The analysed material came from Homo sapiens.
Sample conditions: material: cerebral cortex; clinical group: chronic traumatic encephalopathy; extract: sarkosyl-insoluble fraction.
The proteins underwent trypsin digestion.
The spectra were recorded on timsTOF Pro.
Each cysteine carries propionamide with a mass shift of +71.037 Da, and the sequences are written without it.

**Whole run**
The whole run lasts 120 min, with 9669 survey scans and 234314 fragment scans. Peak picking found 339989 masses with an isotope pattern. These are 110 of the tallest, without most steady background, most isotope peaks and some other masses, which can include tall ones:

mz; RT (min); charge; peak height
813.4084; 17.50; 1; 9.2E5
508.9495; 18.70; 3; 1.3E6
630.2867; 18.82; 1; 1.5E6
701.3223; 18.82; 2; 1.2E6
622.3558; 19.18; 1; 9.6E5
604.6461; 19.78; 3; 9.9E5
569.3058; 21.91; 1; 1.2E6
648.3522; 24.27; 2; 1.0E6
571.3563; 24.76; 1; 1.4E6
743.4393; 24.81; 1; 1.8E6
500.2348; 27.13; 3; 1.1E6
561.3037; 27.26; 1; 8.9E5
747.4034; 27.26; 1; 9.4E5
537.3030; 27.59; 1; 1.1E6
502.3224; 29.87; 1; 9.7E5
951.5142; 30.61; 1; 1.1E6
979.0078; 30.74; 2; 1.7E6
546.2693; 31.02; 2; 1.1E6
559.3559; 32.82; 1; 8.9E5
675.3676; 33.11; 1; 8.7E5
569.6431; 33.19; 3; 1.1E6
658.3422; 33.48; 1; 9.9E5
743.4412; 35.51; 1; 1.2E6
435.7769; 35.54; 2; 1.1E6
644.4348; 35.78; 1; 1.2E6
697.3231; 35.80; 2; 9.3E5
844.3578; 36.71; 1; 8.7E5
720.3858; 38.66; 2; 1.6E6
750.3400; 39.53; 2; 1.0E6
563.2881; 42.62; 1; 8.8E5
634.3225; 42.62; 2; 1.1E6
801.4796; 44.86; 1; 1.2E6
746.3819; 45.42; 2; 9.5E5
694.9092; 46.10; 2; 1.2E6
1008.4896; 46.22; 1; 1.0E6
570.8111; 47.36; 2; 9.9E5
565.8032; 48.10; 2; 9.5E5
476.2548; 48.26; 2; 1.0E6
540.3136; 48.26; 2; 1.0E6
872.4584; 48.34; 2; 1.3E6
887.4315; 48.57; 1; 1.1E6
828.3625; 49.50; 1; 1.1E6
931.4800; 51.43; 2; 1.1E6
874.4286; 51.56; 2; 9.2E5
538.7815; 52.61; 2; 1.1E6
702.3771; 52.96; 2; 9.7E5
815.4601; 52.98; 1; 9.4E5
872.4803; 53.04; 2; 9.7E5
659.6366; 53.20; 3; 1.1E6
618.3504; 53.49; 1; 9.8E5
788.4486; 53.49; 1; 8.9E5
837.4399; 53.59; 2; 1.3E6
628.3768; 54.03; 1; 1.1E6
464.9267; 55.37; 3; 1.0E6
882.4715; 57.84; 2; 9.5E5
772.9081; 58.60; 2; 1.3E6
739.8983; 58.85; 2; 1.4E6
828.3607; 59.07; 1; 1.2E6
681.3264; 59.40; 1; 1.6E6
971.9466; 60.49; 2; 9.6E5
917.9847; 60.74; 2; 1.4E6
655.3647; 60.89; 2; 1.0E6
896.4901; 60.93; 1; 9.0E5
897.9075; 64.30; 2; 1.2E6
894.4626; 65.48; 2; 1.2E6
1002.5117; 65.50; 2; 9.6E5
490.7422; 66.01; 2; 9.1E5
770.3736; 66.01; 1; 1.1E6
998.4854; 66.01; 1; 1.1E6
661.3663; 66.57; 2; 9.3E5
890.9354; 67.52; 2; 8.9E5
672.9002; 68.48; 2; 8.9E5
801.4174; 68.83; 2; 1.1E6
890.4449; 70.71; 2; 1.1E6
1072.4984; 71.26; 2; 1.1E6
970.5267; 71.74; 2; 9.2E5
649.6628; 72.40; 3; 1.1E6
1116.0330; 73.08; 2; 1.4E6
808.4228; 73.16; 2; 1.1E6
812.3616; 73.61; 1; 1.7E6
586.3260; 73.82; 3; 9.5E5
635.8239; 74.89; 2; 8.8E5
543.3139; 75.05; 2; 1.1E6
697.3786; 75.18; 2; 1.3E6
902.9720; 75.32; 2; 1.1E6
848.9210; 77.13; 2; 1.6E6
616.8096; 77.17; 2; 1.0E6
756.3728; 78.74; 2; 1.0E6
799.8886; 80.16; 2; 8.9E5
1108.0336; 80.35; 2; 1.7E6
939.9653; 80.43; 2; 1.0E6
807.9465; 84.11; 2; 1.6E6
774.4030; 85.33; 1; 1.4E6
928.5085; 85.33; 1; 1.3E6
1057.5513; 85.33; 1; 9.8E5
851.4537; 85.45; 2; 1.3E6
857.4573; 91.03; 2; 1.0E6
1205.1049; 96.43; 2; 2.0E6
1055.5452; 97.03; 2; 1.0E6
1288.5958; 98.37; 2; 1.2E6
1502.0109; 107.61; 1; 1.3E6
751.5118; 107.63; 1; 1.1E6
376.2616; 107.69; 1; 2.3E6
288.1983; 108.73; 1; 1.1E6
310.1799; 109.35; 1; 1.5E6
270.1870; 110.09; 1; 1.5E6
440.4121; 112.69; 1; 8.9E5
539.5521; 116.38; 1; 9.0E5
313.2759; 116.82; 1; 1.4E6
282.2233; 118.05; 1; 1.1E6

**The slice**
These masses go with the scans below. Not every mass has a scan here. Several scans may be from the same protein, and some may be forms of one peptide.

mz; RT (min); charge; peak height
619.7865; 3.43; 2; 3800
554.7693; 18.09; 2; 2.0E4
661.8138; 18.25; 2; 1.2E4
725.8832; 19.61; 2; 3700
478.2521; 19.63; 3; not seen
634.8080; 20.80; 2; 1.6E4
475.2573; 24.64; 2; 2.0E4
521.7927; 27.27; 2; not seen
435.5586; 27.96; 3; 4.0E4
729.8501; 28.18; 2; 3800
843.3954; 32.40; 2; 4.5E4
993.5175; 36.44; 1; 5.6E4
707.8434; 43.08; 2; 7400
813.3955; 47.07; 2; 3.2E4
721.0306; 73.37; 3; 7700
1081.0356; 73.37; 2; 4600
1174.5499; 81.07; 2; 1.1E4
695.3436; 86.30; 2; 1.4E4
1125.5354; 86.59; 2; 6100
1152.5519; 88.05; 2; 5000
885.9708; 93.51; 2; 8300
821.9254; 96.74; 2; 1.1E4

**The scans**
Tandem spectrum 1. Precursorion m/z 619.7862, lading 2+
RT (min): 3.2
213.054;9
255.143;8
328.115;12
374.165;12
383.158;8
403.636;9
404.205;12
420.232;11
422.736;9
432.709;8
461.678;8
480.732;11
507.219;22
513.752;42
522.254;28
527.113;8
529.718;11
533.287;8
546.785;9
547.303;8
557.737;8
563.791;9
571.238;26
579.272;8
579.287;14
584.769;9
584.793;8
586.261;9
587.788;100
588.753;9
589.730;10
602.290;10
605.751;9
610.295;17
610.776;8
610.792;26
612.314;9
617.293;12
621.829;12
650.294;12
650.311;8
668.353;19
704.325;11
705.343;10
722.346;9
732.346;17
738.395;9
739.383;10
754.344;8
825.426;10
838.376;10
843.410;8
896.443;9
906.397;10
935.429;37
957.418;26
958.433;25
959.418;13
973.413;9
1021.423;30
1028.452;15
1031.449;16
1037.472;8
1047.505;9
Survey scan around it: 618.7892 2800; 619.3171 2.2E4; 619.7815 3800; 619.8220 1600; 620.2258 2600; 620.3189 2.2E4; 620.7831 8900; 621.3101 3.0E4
Marked peaks:
507.219	y4
838.376	y7
935.429	y8
732.346	b6
906.397	b7
1021.423	b8
668.353	b6-CH4SO
587.788	parent-CH4SO++
610.776	parent-H2O++
Peptide call: M(+15.99)RPPAYCDAK
Probability: 75%
Protein: Annexin A6 (ANXA6, P08133), if the peptide is right

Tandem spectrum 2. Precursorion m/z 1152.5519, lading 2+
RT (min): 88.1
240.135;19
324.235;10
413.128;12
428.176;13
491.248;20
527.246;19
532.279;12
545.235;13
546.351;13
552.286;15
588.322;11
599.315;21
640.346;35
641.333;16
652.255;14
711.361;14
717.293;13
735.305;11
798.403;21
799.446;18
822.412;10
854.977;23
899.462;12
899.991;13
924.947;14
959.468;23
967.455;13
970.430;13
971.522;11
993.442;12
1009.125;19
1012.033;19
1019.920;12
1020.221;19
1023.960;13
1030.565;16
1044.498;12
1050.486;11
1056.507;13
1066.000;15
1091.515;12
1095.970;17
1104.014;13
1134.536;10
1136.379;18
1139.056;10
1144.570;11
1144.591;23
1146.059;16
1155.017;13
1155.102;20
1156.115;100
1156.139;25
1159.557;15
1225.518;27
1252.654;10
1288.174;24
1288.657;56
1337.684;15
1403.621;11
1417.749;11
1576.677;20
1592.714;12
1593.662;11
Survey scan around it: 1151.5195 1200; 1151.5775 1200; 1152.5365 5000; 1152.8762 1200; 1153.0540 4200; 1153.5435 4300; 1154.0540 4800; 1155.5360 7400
Marked peaks:
711.361	y7
798.403	y8
1592.714	y15
599.315	b6
799.446	b8
240.135	b3-H2O
Peptide call: VASMPLISSTCDMVSAAYASTK
Probability: 60%
Protein: Perilipin-3 (PLIN3, O60664), if the peptide is right

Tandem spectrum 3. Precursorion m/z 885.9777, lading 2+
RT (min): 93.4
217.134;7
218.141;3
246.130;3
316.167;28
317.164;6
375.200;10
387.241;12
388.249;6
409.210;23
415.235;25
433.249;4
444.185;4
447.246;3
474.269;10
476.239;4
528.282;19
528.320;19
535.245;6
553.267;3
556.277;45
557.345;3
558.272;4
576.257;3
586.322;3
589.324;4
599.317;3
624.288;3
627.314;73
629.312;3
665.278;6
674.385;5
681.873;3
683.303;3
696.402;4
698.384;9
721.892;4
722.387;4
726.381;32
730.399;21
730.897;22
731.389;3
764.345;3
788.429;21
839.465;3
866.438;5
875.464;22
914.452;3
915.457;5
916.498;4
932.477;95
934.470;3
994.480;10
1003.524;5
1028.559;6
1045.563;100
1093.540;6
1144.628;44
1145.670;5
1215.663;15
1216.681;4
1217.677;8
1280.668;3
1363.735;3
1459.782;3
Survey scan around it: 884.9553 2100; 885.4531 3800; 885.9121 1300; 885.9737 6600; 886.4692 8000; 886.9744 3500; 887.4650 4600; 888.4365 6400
Marked peaks:
375.200	y3
474.269	y4
674.385	y6
788.429	y7
875.464	y8
932.477	y9
1045.563	y10
1144.628	y11
1215.663	y12
681.873	y13++
1459.782	y14
730.399	y14++
409.210	b4
556.277	b5
627.314	b6
726.381	b7
839.465	b8
915.457	y9-NH3
721.892	y14-NH3++
1280.668	b13-NH3
528.282	a5
599.317	a6
698.384	a7
316.167	int PFA
415.235	int PFAV
528.320	int PFAVI
722.387	y14-NH3++ 13C
730.897	y14++ 13C
Peptide call: (-18.01)-ESIPFAVIGSNTVVEAR
Probability: 75%
Protein: Septin-4 (SEPTIN4, O43236), if the peptide is right

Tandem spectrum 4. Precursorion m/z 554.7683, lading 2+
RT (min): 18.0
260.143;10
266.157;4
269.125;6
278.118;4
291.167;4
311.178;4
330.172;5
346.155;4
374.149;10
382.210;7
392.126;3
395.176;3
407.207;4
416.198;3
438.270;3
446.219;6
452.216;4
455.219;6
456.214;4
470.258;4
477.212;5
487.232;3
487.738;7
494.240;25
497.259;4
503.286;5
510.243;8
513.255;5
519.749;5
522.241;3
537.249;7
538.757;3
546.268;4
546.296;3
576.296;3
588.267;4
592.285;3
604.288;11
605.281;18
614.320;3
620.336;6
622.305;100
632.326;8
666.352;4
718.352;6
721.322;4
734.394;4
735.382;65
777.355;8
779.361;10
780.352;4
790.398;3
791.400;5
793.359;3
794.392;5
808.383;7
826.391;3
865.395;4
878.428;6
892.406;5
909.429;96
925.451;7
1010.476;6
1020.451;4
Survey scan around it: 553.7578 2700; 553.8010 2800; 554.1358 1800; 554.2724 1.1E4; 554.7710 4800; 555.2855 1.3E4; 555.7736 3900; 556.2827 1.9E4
Marked peaks:
407.207	y3
494.240	y4
622.305	y5
735.382	y6
909.429	y7
455.219	y7++
374.149	b3
487.232	b4
477.212	y4-NH3
604.288	y5-H2O
718.352	y6-NH3
892.406	y7-NH3
1020.451	y8-NH3
510.243	y8-H2O++
346.155	a3
416.198	int QCI
Peptide call: AQCIQSMTR
Probability: 99%
Protein: Septin-4 (SEPTIN4, O43236)

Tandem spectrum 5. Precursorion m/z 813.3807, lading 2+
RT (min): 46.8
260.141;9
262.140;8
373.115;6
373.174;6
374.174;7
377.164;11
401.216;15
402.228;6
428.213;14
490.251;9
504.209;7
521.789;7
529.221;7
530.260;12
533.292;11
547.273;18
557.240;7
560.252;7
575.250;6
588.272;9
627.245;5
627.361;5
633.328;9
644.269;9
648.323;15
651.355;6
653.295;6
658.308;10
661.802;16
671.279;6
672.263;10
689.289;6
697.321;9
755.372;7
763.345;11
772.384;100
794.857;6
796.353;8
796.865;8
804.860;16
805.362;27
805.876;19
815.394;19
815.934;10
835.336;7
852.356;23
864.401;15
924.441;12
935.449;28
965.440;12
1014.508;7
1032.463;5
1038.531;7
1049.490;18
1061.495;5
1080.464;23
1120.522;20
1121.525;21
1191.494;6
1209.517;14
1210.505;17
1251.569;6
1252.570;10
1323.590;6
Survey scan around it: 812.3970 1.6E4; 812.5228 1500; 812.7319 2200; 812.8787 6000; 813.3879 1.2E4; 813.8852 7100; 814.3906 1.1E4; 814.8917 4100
Marked peaks:
533.292	y5
648.323	y6
763.345	y7
864.401	y8
965.440	y9
1080.464	y10
1209.517	y11
661.802	y12++
373.174	y7-H2O++
1191.494	y11-H2O
653.295	y12-NH3++
804.860	parent-NH3++
805.362	parent-NH3++ 13C
Peptide call: RFLEDTTDDGELSK
Probability: 99%
Protein: Septin-4 (SEPTIN4, O43236)
Probably mixed in: LGDSMANYPQGLDDK, charge 2, m/z 812.37; its peaks: y2 262.140, y3 377.164, y4 490.251, b5 504.209, y5 547.273, b6 575.250, b7 689.289, y7 772.384, b8 852.356, y8 935.449, y9 1049.490, y10 1120.522, y11 1251.569

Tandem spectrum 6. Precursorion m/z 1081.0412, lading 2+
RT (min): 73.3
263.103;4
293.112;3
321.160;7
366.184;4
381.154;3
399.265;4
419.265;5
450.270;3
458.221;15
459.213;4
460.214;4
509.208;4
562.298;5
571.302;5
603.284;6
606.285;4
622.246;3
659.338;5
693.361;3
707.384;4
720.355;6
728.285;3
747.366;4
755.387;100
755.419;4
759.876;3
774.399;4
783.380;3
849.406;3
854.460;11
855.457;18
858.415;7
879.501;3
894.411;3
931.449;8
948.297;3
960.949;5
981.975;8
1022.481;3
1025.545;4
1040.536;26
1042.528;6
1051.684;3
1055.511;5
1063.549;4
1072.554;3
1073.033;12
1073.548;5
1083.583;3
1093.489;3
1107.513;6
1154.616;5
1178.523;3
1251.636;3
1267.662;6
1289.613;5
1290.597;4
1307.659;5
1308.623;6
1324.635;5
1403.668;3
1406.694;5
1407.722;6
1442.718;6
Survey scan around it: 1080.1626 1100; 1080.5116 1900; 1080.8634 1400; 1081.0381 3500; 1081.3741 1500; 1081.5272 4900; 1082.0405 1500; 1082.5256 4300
Marked peaks:
321.160	y2
458.221	y3
571.302	y4
755.387	y6
854.460	y7
1040.536	y8
1267.662	y10
931.449	y16++
720.355	b7
894.411	b9
1406.694	b13
849.406	y15-NH3++
1289.613	b12-H2O
1290.597	b12-NH3
263.103	int FD
Peptide call: TVVFDTGSSNLWVPSIHCK
Probability: 99%
Protein: Cathepsin D (CTSD, P07339)

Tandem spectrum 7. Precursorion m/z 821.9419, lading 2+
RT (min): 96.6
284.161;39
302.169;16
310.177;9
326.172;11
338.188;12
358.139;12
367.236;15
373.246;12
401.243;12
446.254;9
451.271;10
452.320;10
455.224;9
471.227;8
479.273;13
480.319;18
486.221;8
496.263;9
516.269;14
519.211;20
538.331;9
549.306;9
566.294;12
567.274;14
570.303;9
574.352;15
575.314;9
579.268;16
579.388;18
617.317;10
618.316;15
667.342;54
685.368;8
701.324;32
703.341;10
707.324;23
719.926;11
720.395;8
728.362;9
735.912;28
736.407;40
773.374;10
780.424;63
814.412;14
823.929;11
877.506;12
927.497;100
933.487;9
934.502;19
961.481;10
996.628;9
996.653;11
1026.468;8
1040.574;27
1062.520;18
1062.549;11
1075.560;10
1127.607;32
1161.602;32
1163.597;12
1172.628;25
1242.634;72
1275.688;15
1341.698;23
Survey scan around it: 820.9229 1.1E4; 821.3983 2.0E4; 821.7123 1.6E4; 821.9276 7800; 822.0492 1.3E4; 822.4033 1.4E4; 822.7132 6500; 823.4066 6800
Marked peaks:
338.188	y2
451.271	y3
566.294	y4
667.342	y5
780.424	y6
927.497	y7
1040.574	y8
1127.607	y9
1242.634	y10
1341.698	y11
302.169	b3
401.243	b4
516.269	b5
284.161	b3-H2O
373.246	a4
Peptide call: STLVN(+0.98)SLFLTDLYR
Probability: 99%
Protein: Septin-4 (SEPTIN4, O43236)

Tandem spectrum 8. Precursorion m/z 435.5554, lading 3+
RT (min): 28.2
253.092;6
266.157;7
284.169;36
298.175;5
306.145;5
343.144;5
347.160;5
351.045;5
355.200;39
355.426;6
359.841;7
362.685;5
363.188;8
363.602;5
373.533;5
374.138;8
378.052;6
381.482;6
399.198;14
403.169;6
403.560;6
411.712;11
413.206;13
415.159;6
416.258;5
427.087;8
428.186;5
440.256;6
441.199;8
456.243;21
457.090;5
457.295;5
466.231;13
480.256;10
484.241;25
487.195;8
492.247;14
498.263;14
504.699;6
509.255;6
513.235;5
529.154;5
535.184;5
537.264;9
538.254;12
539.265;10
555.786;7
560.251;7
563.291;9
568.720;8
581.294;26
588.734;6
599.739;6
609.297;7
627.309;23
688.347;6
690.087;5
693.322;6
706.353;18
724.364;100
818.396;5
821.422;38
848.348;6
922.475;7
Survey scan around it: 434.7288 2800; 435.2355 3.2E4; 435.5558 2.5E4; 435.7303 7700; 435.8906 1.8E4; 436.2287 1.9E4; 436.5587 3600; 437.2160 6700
Marked peaks:
284.169	y2
399.198	y3
498.263	y4
627.309	y5
724.364	y6
362.685	y6++
821.422	y7
922.475	y8
373.533	y10+++
484.241	b5
581.294	b6
480.256	y4-H2O
609.297	y5-H2O
706.353	y6-H2O
466.231	b5-H2O
563.291	b6-H2O
456.243	a5
253.092	int DH
298.175	int T(-18.01)LT
413.206	int DT(-18.01)LT
441.199	int PEVD
538.254	int PPEVD
Peptide call: ADT(-18.01)LTPPEVDHK
Probability: 45%
Next best: AD(-18.01)TLTPPEVDHK - 30%; ADTLT(-18.01)PPEVDHK - 15%
Protein: Septin-4 (SEPTIN4, O43236)

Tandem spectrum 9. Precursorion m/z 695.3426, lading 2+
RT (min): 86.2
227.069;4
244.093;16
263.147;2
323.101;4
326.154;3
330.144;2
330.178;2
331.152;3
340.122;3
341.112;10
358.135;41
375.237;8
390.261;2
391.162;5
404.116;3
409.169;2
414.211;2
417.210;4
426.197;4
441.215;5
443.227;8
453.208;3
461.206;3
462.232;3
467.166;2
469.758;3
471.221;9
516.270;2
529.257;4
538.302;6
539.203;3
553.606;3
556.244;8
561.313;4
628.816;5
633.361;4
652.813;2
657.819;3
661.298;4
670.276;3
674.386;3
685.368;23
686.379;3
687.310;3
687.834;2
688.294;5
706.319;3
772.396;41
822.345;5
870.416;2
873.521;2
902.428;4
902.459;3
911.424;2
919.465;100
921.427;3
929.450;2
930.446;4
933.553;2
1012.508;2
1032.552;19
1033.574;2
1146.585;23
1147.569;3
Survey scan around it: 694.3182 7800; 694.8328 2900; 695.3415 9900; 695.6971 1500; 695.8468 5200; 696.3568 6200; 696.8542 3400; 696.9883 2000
Marked peaks:
375.237	y3
538.302	y4
685.368	y5
772.396	y6
919.465	y7
1032.552	y8
1146.585	y9
244.093	b2
358.135	b3
471.221	b4
902.428	y7-NH3
227.069	b2-NH3
340.122	b3-H2O
341.112	b3-NH3
453.208	b4-H2O
687.310	b6-H2O
688.294	b6-NH3
330.144	a3
443.227	a4
462.232	int NIFS
Peptide call: DQNIFSFYLSR
Probability: 99%
Protein: Cathepsin D (CTSD, P07339)

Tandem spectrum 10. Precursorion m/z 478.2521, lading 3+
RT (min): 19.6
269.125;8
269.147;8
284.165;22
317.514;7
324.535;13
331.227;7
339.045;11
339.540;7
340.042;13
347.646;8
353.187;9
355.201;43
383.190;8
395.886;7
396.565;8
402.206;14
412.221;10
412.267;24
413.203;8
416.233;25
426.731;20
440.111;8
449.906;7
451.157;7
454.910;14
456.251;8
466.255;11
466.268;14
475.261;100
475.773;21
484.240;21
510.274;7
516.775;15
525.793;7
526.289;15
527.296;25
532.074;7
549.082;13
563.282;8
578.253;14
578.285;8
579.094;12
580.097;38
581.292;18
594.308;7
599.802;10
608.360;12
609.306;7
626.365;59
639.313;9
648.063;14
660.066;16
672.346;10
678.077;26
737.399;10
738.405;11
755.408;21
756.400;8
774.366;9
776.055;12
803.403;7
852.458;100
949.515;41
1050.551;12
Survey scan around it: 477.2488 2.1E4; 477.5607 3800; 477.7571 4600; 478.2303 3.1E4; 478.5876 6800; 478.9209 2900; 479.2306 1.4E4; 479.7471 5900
Marked peaks:
412.267	y3
527.296	y4
626.365	y5
755.408	y6
852.458	y7
426.731	y7++
949.515	y8
475.261	y8++
516.775	y9++
416.233	y11+++
484.240	b5
581.292	b6
510.274	y4-NH3
608.360	y5-H2O
737.399	y6-H2O
466.255	y8-H2O++
672.346	y12-H2O++
383.190	b4-H2O
563.282	b6-H2O
413.203	int DTLT(-18.01)
Peptide call: ADTLT(-18.01)PPEVDHKK
Probability: 35%
Next best: ADT(-18.01)LTPPEVDHKK - 35%; AD(-18.01)TLTPPEVDHKK - 20%
Protein: Septin-4 (SEPTIN4, O43236)

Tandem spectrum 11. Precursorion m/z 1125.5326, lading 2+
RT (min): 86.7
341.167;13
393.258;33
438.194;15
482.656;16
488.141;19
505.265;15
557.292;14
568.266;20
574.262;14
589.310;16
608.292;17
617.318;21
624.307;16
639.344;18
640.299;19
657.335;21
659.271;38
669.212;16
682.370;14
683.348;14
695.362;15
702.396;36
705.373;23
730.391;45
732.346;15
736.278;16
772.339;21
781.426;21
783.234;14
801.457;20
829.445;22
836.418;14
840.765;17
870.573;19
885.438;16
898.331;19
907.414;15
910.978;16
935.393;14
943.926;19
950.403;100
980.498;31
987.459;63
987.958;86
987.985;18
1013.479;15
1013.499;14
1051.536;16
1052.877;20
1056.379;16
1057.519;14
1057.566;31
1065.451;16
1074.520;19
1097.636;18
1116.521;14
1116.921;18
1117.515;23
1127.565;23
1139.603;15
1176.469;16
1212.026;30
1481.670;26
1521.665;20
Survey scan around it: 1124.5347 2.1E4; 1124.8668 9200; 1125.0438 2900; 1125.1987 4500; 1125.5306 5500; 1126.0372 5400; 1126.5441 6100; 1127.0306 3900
Marked peaks: no ion series assigned
Peptide call: unassigned

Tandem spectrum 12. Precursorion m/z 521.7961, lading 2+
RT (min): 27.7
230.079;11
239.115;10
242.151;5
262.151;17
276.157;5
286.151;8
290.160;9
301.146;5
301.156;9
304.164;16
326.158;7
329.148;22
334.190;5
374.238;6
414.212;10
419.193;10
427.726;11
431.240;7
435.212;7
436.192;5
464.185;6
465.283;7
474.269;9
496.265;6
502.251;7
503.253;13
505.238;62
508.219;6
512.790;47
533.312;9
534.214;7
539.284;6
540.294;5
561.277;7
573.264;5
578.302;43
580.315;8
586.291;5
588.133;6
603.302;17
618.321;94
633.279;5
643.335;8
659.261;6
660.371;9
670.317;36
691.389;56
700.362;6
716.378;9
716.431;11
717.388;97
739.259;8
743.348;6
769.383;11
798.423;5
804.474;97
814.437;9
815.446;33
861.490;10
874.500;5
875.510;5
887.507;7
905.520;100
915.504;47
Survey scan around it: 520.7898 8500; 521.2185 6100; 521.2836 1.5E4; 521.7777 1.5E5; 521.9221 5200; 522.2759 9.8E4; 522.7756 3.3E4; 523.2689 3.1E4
Marked peaks:
431.240	y4
578.302	y5
691.389	y6
804.474	y7
905.520	y8
239.115	b2
465.283	b4
414.212	y4-NH3
561.277	y5-NH3
887.507	y8-H2O
334.190	b3-H2O
512.790	parent-H2O++
Peptide call: HTLIFNAAR
Probability: 99%
Protein: 5'-nucleotidase domain-containing protein 3 (NT5DC3, Q86UY8)

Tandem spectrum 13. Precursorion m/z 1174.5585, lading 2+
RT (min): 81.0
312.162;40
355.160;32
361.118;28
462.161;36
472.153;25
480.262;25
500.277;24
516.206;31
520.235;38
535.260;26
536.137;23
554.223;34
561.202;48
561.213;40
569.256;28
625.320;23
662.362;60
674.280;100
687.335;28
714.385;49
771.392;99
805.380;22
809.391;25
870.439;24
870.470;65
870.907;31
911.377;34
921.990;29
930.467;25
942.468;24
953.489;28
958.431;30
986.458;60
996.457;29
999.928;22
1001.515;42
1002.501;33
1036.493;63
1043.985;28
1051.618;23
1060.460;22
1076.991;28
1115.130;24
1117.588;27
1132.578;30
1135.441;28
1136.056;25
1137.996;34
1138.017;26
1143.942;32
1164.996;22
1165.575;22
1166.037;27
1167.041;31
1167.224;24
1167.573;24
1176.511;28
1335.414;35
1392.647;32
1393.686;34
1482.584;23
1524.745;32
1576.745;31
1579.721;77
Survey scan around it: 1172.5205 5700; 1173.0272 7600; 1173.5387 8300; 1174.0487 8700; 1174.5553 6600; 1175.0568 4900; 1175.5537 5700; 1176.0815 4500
Marked peaks:
714.385	y6
771.392	y7
870.470	y8
1001.515	y9
361.118	b3
561.202	b5
674.280	b6
472.153	b4-H2O
1165.575	parent-H2O++
1166.037	parent-NH3++
Peptide call: EGCEAIVDTGTSLMVGPVDEVR
Probability: 90%
Protein: Cathepsin D (CTSD, P07339)

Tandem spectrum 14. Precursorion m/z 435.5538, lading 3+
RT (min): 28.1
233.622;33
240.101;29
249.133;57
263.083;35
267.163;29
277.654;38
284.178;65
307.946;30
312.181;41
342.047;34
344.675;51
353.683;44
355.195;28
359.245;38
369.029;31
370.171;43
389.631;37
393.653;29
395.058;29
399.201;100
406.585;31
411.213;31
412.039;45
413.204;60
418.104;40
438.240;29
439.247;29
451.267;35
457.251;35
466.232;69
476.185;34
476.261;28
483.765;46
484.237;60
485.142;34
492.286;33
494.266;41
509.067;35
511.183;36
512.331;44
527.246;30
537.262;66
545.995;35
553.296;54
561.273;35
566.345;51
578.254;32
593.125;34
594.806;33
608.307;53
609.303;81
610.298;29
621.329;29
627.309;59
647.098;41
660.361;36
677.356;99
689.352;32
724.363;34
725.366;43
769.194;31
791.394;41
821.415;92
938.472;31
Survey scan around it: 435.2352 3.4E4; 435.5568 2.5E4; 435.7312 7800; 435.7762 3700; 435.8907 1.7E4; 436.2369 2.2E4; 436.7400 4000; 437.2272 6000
Marked peaks:
399.201	y3
627.309	y5
724.363	y6
821.415	y7
411.213	y7++
484.237	b5
609.303	y5-H2O
353.683	y6-H2O++
608.307	y11-H2O++
466.232	b5-H2O
413.204	int DT(-18.01)LT
578.254	int PEVDH
Peptide call: ADT(-18.01)LTPPEVDHK
Probability: 15%
Next best: ADTLT(-18.01)PPEVDHK - 15%; AD(-18.01)TLTPPEVDHK - 10%
Protein: Septin-4 (SEPTIN4, O43236), if the peptide is right

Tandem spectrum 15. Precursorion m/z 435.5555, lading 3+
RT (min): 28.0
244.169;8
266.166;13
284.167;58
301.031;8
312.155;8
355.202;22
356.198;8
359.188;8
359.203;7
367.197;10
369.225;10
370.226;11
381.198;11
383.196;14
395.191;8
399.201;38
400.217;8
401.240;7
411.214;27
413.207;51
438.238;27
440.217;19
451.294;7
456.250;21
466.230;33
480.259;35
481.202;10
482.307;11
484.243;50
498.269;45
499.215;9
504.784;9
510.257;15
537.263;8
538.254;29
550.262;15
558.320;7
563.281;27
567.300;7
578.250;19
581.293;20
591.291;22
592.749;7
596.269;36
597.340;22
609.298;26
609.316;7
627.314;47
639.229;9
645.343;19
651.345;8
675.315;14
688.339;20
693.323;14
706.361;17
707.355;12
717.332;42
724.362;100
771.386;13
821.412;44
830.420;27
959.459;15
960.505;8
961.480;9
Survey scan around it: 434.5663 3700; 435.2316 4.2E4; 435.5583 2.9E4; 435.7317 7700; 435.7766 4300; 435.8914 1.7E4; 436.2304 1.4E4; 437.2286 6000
Marked peaks:
284.167	y2
399.201	y3
498.269	y4
627.314	y5
724.362	y6
821.412	y7
411.214	y7++
484.243	b5
581.293	b6
480.259	y4-H2O
609.298	y5-H2O
706.361	y6-H2O
383.196	b4-H2O
466.230	b5-H2O
563.281	b6-H2O
456.250	a5
413.207	int DTLT(-18.01)
481.202	int EVDH
538.254	int PPEVD
675.315	int PPEVDH
Peptide call: ADTLT(-18.01)PPEVDHK
Probability: 40%
Next best: ADT(-18.01)LTPPEVDHK - 30%; AD(-18.01)TLTPPEVDHK - 20%
Protein: Septin-4 (SEPTIN4, O43236)

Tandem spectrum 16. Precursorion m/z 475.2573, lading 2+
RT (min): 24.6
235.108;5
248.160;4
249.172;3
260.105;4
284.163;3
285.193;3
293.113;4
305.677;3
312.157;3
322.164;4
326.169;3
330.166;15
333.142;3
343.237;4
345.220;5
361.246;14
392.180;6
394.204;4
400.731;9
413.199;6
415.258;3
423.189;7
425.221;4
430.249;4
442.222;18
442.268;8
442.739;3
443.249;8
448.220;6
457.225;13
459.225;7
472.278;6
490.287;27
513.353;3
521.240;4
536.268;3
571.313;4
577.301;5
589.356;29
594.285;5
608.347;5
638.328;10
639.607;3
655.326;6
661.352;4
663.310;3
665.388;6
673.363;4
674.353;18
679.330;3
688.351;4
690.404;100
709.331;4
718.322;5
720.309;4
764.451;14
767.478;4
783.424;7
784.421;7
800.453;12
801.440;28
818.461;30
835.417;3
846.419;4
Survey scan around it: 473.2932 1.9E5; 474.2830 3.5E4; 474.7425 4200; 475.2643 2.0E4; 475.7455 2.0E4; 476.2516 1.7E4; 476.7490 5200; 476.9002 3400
Marked peaks:
248.160	y2
361.246	y3
490.287	y4
589.356	y5
690.404	y6
818.461	y7
260.105	b2
343.237	y3-H2O
472.278	y4-H2O
800.453	y7-H2O
801.440	y7-NH3
400.731	y7-H2O++
312.157	int TVE-H2O
330.166	int TVE
443.249	int TVEI
Peptide call: MQTVEITK
Probability: 99%
Protein: Septin-4 (SEPTIN4, O43236)

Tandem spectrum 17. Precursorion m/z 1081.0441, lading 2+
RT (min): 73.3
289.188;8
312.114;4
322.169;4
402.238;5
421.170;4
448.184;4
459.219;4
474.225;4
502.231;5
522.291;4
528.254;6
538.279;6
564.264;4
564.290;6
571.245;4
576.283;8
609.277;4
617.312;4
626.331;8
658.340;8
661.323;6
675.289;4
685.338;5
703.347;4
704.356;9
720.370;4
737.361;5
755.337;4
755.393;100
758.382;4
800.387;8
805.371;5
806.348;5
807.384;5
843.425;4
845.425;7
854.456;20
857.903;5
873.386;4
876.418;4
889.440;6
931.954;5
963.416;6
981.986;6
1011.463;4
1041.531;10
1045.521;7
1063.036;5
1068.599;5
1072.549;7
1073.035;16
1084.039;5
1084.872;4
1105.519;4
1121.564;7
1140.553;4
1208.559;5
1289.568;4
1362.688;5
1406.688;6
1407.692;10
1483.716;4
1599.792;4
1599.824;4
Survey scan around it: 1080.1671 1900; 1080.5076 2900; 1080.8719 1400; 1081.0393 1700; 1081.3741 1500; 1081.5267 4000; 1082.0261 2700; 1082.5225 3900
Same precursor as scan 6 and at about the same time. The peaks in common include scan 6's b7, b13, y6 and y7.
Marked peaks:
658.340	y5
755.393	y6
854.456	y7
1599.792	y14
800.387	y14++
857.903	y15++
720.370	b7
807.384	b8
1121.564	b11
1406.688	b13
876.418	b9-H2O
1072.549	parent-NH3++
421.170	int FDTG
609.277	int PSIHC
1407.692	b13 13C
Peptide call: TVVFDTGSSNLWVPSIHCK
Probability: 70%
Protein: Cathepsin D (CTSD, P07339), if the peptide is right

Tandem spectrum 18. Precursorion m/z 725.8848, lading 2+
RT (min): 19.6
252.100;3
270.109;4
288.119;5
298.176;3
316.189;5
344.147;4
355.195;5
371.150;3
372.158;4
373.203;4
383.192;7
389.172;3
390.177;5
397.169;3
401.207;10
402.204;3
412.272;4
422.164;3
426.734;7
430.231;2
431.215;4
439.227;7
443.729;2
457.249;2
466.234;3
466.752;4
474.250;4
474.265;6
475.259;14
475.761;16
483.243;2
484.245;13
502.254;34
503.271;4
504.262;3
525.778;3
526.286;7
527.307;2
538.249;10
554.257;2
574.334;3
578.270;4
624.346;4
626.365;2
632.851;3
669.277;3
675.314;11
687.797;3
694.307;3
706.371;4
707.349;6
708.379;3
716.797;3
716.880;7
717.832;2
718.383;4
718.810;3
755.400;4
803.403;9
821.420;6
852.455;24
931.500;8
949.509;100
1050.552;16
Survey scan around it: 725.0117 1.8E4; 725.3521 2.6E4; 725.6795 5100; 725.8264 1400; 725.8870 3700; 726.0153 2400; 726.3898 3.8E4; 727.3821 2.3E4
Marked peaks:
412.272	y3
626.365	y5
755.400	y6
852.455	y7
426.734	y7++
949.509	y8
475.259	y8++
1050.552	y9
525.778	y9++
632.851	y11++
288.119	b3
401.207	b4
502.254	b5
931.500	y8-H2O
466.752	y8-NH3++
624.346	y11-NH3++
270.109	b3-H2O
383.192	b4-H2O
484.245	b5-H2O
716.880	parent-H2O++
298.176	int TLT-H2O
316.189	int TLT
344.147	int EVD
431.215	int DTLT
538.249	int PPEVD
675.314	int PPEVDH
475.761	y8++ 13C
Peptide call: ADTLTPPEVDHKK
Probability: 99%
Protein: Septin-4 (SEPTIN4, O43236)

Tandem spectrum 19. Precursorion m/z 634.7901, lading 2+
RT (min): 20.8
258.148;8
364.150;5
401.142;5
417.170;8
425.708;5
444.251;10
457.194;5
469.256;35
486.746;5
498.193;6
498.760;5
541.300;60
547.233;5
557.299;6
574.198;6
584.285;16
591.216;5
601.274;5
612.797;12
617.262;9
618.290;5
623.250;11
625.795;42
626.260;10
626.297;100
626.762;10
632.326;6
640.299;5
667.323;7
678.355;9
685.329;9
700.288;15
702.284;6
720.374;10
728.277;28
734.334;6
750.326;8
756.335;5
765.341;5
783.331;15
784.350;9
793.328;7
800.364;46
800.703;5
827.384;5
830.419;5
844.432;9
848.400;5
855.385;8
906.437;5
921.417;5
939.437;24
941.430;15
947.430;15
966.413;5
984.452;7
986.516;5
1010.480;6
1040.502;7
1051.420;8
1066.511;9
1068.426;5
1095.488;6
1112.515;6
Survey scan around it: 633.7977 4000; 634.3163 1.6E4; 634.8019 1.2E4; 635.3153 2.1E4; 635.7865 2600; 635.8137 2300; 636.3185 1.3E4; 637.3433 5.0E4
Marked peaks:
444.251	y4
541.300	y5
678.355	y6
939.437	y8
1010.480	y9
417.170	b5
591.216	b6
728.277	b7
1051.420	b10
921.417	y8-H2O
574.198	b6-NH3
625.795	parent-H2O++
Peptide call: SGNASCHPPEAK
Probability: 99%
Protein: Septin-4 (SEPTIN4, O43236)

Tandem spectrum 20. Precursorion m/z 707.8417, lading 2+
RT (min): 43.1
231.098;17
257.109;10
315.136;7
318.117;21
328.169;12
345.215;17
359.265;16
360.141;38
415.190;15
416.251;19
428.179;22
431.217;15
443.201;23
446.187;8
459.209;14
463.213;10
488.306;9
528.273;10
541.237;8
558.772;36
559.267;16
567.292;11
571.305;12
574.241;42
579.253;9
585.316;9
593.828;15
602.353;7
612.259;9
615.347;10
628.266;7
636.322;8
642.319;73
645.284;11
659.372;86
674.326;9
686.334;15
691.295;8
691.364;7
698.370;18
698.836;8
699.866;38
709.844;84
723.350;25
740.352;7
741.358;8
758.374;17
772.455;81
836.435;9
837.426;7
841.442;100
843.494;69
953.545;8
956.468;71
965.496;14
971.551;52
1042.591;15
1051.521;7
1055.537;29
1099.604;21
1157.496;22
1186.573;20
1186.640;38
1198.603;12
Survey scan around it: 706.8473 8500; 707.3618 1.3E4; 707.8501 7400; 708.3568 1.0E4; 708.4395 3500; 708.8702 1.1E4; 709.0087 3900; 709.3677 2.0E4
Marked peaks:
345.215	y3
416.251	y4
615.347	y6
841.442	y8
956.468	y9
1055.537	y10
528.273	y10++
1186.573	y11
642.319	y12++
360.141	b3
459.209	b4
574.241	b5
431.217	a4
698.836	parent-H2O++
328.169	int PMV
Peptide call: MPMVDPEAQAPTK
Probability: 99%
Protein: Muscarinic acetylcholine receptor M1 (CHRM1, P11229)

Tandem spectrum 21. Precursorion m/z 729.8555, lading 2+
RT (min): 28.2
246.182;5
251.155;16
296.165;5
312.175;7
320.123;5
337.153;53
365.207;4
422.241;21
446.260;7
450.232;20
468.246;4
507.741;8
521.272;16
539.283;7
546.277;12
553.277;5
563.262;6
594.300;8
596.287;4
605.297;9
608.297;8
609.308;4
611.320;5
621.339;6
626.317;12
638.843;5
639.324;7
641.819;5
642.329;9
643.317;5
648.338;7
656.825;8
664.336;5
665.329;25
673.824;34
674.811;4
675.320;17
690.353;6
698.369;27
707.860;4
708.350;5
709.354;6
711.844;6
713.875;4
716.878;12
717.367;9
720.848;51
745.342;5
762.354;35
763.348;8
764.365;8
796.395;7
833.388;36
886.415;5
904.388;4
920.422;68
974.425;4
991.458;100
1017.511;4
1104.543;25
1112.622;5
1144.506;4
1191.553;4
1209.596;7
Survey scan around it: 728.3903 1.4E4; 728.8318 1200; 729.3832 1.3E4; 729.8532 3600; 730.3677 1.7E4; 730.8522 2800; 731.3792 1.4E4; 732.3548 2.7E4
Marked peaks:
312.175	y2
546.277	y4
675.320	y5
762.354	y6
833.388	y7
920.422	y8
991.458	y9
1104.543	y10
665.329	y12++
468.246	b4
539.283	b5
626.317	b6
365.207	y3-H2O
974.425	y9-NH3
656.825	y12-NH3++
337.153	b3-H2O
450.232	b4-H2O
521.272	b5-H2O
608.297	b6-H2O
720.848	parent-H2O++
Peptide call: EPQIASASEYAHR
Probability: 99%
Protein: Perilipin-3 (PLIN3, O60664)

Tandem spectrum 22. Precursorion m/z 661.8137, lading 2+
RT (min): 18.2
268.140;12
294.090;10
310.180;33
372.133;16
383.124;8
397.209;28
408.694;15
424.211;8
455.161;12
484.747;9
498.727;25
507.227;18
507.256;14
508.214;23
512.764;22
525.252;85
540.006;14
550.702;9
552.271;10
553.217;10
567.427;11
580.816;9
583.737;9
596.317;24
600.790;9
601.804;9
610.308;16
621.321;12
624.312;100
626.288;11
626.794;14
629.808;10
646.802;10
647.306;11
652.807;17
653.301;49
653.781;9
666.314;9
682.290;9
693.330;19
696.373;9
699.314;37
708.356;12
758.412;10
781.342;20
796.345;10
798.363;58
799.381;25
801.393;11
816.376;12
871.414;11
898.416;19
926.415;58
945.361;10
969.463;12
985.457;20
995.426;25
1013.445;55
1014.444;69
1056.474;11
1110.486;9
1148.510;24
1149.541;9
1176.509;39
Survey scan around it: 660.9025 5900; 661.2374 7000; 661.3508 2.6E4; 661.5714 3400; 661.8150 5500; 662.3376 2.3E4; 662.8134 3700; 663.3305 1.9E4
Marked peaks:
310.180	y2
397.209	y3
699.314	y5
268.140	b2
624.312	b5
798.363	b6
926.415	b7
1013.445	b8
507.227	b8++
1176.509	b9
507.256	y4-H2O
682.290	y5-NH3
508.214	b4-NH3
781.342	b6-NH3
995.426	b8-H2O
596.317	a5
898.416	a7
985.457	a8
1148.510	a9
652.807	parent-H2O++
653.301	parent-NH3++
1014.444	b8 13C
Peptide call: (-17.03)-QRQEVCQSYK
Probability: 99%
Protein: Annexin A6 (ANXA6, P08133)

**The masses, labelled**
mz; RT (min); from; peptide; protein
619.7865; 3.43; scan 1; M(+15.99)RPPAYCDAK (uncertain); ANXA6, if the peptide is right
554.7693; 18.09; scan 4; AQCIQSMTR; SEPTIN4
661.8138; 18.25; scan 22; (-17.03)-QRQEVCQSYK; ANXA6
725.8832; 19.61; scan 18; ADTLTPPEVDHKK; SEPTIN4
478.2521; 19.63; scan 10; ADTLT(-18.01)PPEVDHKK (site uncertain); SEPTIN4
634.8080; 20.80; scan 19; SGNASCHPPEAK; SEPTIN4
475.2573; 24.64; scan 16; MQTVEITK; SEPTIN4
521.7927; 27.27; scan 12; HTLIFNAAR; NT5DC3
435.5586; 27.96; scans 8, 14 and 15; ADT(-18.01)LTPPEVDHK (site uncertain); SEPTIN4
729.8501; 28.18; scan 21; EPQIASASEYAHR; PLIN3
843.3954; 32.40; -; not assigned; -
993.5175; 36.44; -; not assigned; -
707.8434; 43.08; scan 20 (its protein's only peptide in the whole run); MPMVDPEAQAPTK; CHRM1 (rests on one peptide)
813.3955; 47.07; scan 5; RFLEDTTDDGELSK; SEPTIN4
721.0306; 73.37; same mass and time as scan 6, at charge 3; TVVFDTGSSNLWVPSIHCK; CTSD
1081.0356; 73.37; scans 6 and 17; TVVFDTGSSNLWVPSIHCK; CTSD
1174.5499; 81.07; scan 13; EGCEAIVDTGTSLMVGPVDEVR; CTSD
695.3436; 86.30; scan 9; DQNIFSFYLSR; CTSD
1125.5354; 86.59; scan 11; not assigned; -
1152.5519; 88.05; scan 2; VASMPLISSTCDMVSAAYASTK (uncertain); PLIN3, if the peptide is right
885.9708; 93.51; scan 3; (-18.01)-ESIPFAVIGSNTVVEAR (uncertain); SEPTIN4, if the peptide is right
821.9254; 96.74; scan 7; STLVN(+0.98)SLFLTDLYR; SEPTIN4

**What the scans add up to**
- Scans 4, 5, 7, 8, 10, 15, 16, 18 and 19: 7 peptides of Septin-4 (SEPTIN4, O43236). These scans cover residues 23-36, 42-53, 158-171, 183-190, 291-303 and 409-417 of its 478 residues. Scans 3 and 14 may belong here too.
- Scans 6, 9 and 13: 3 peptides of Cathepsin D (CTSD, P07339). These scans cover residues 93-111, 225-235 and 288-309 of its 412 residues. Scan 17 may belong here too.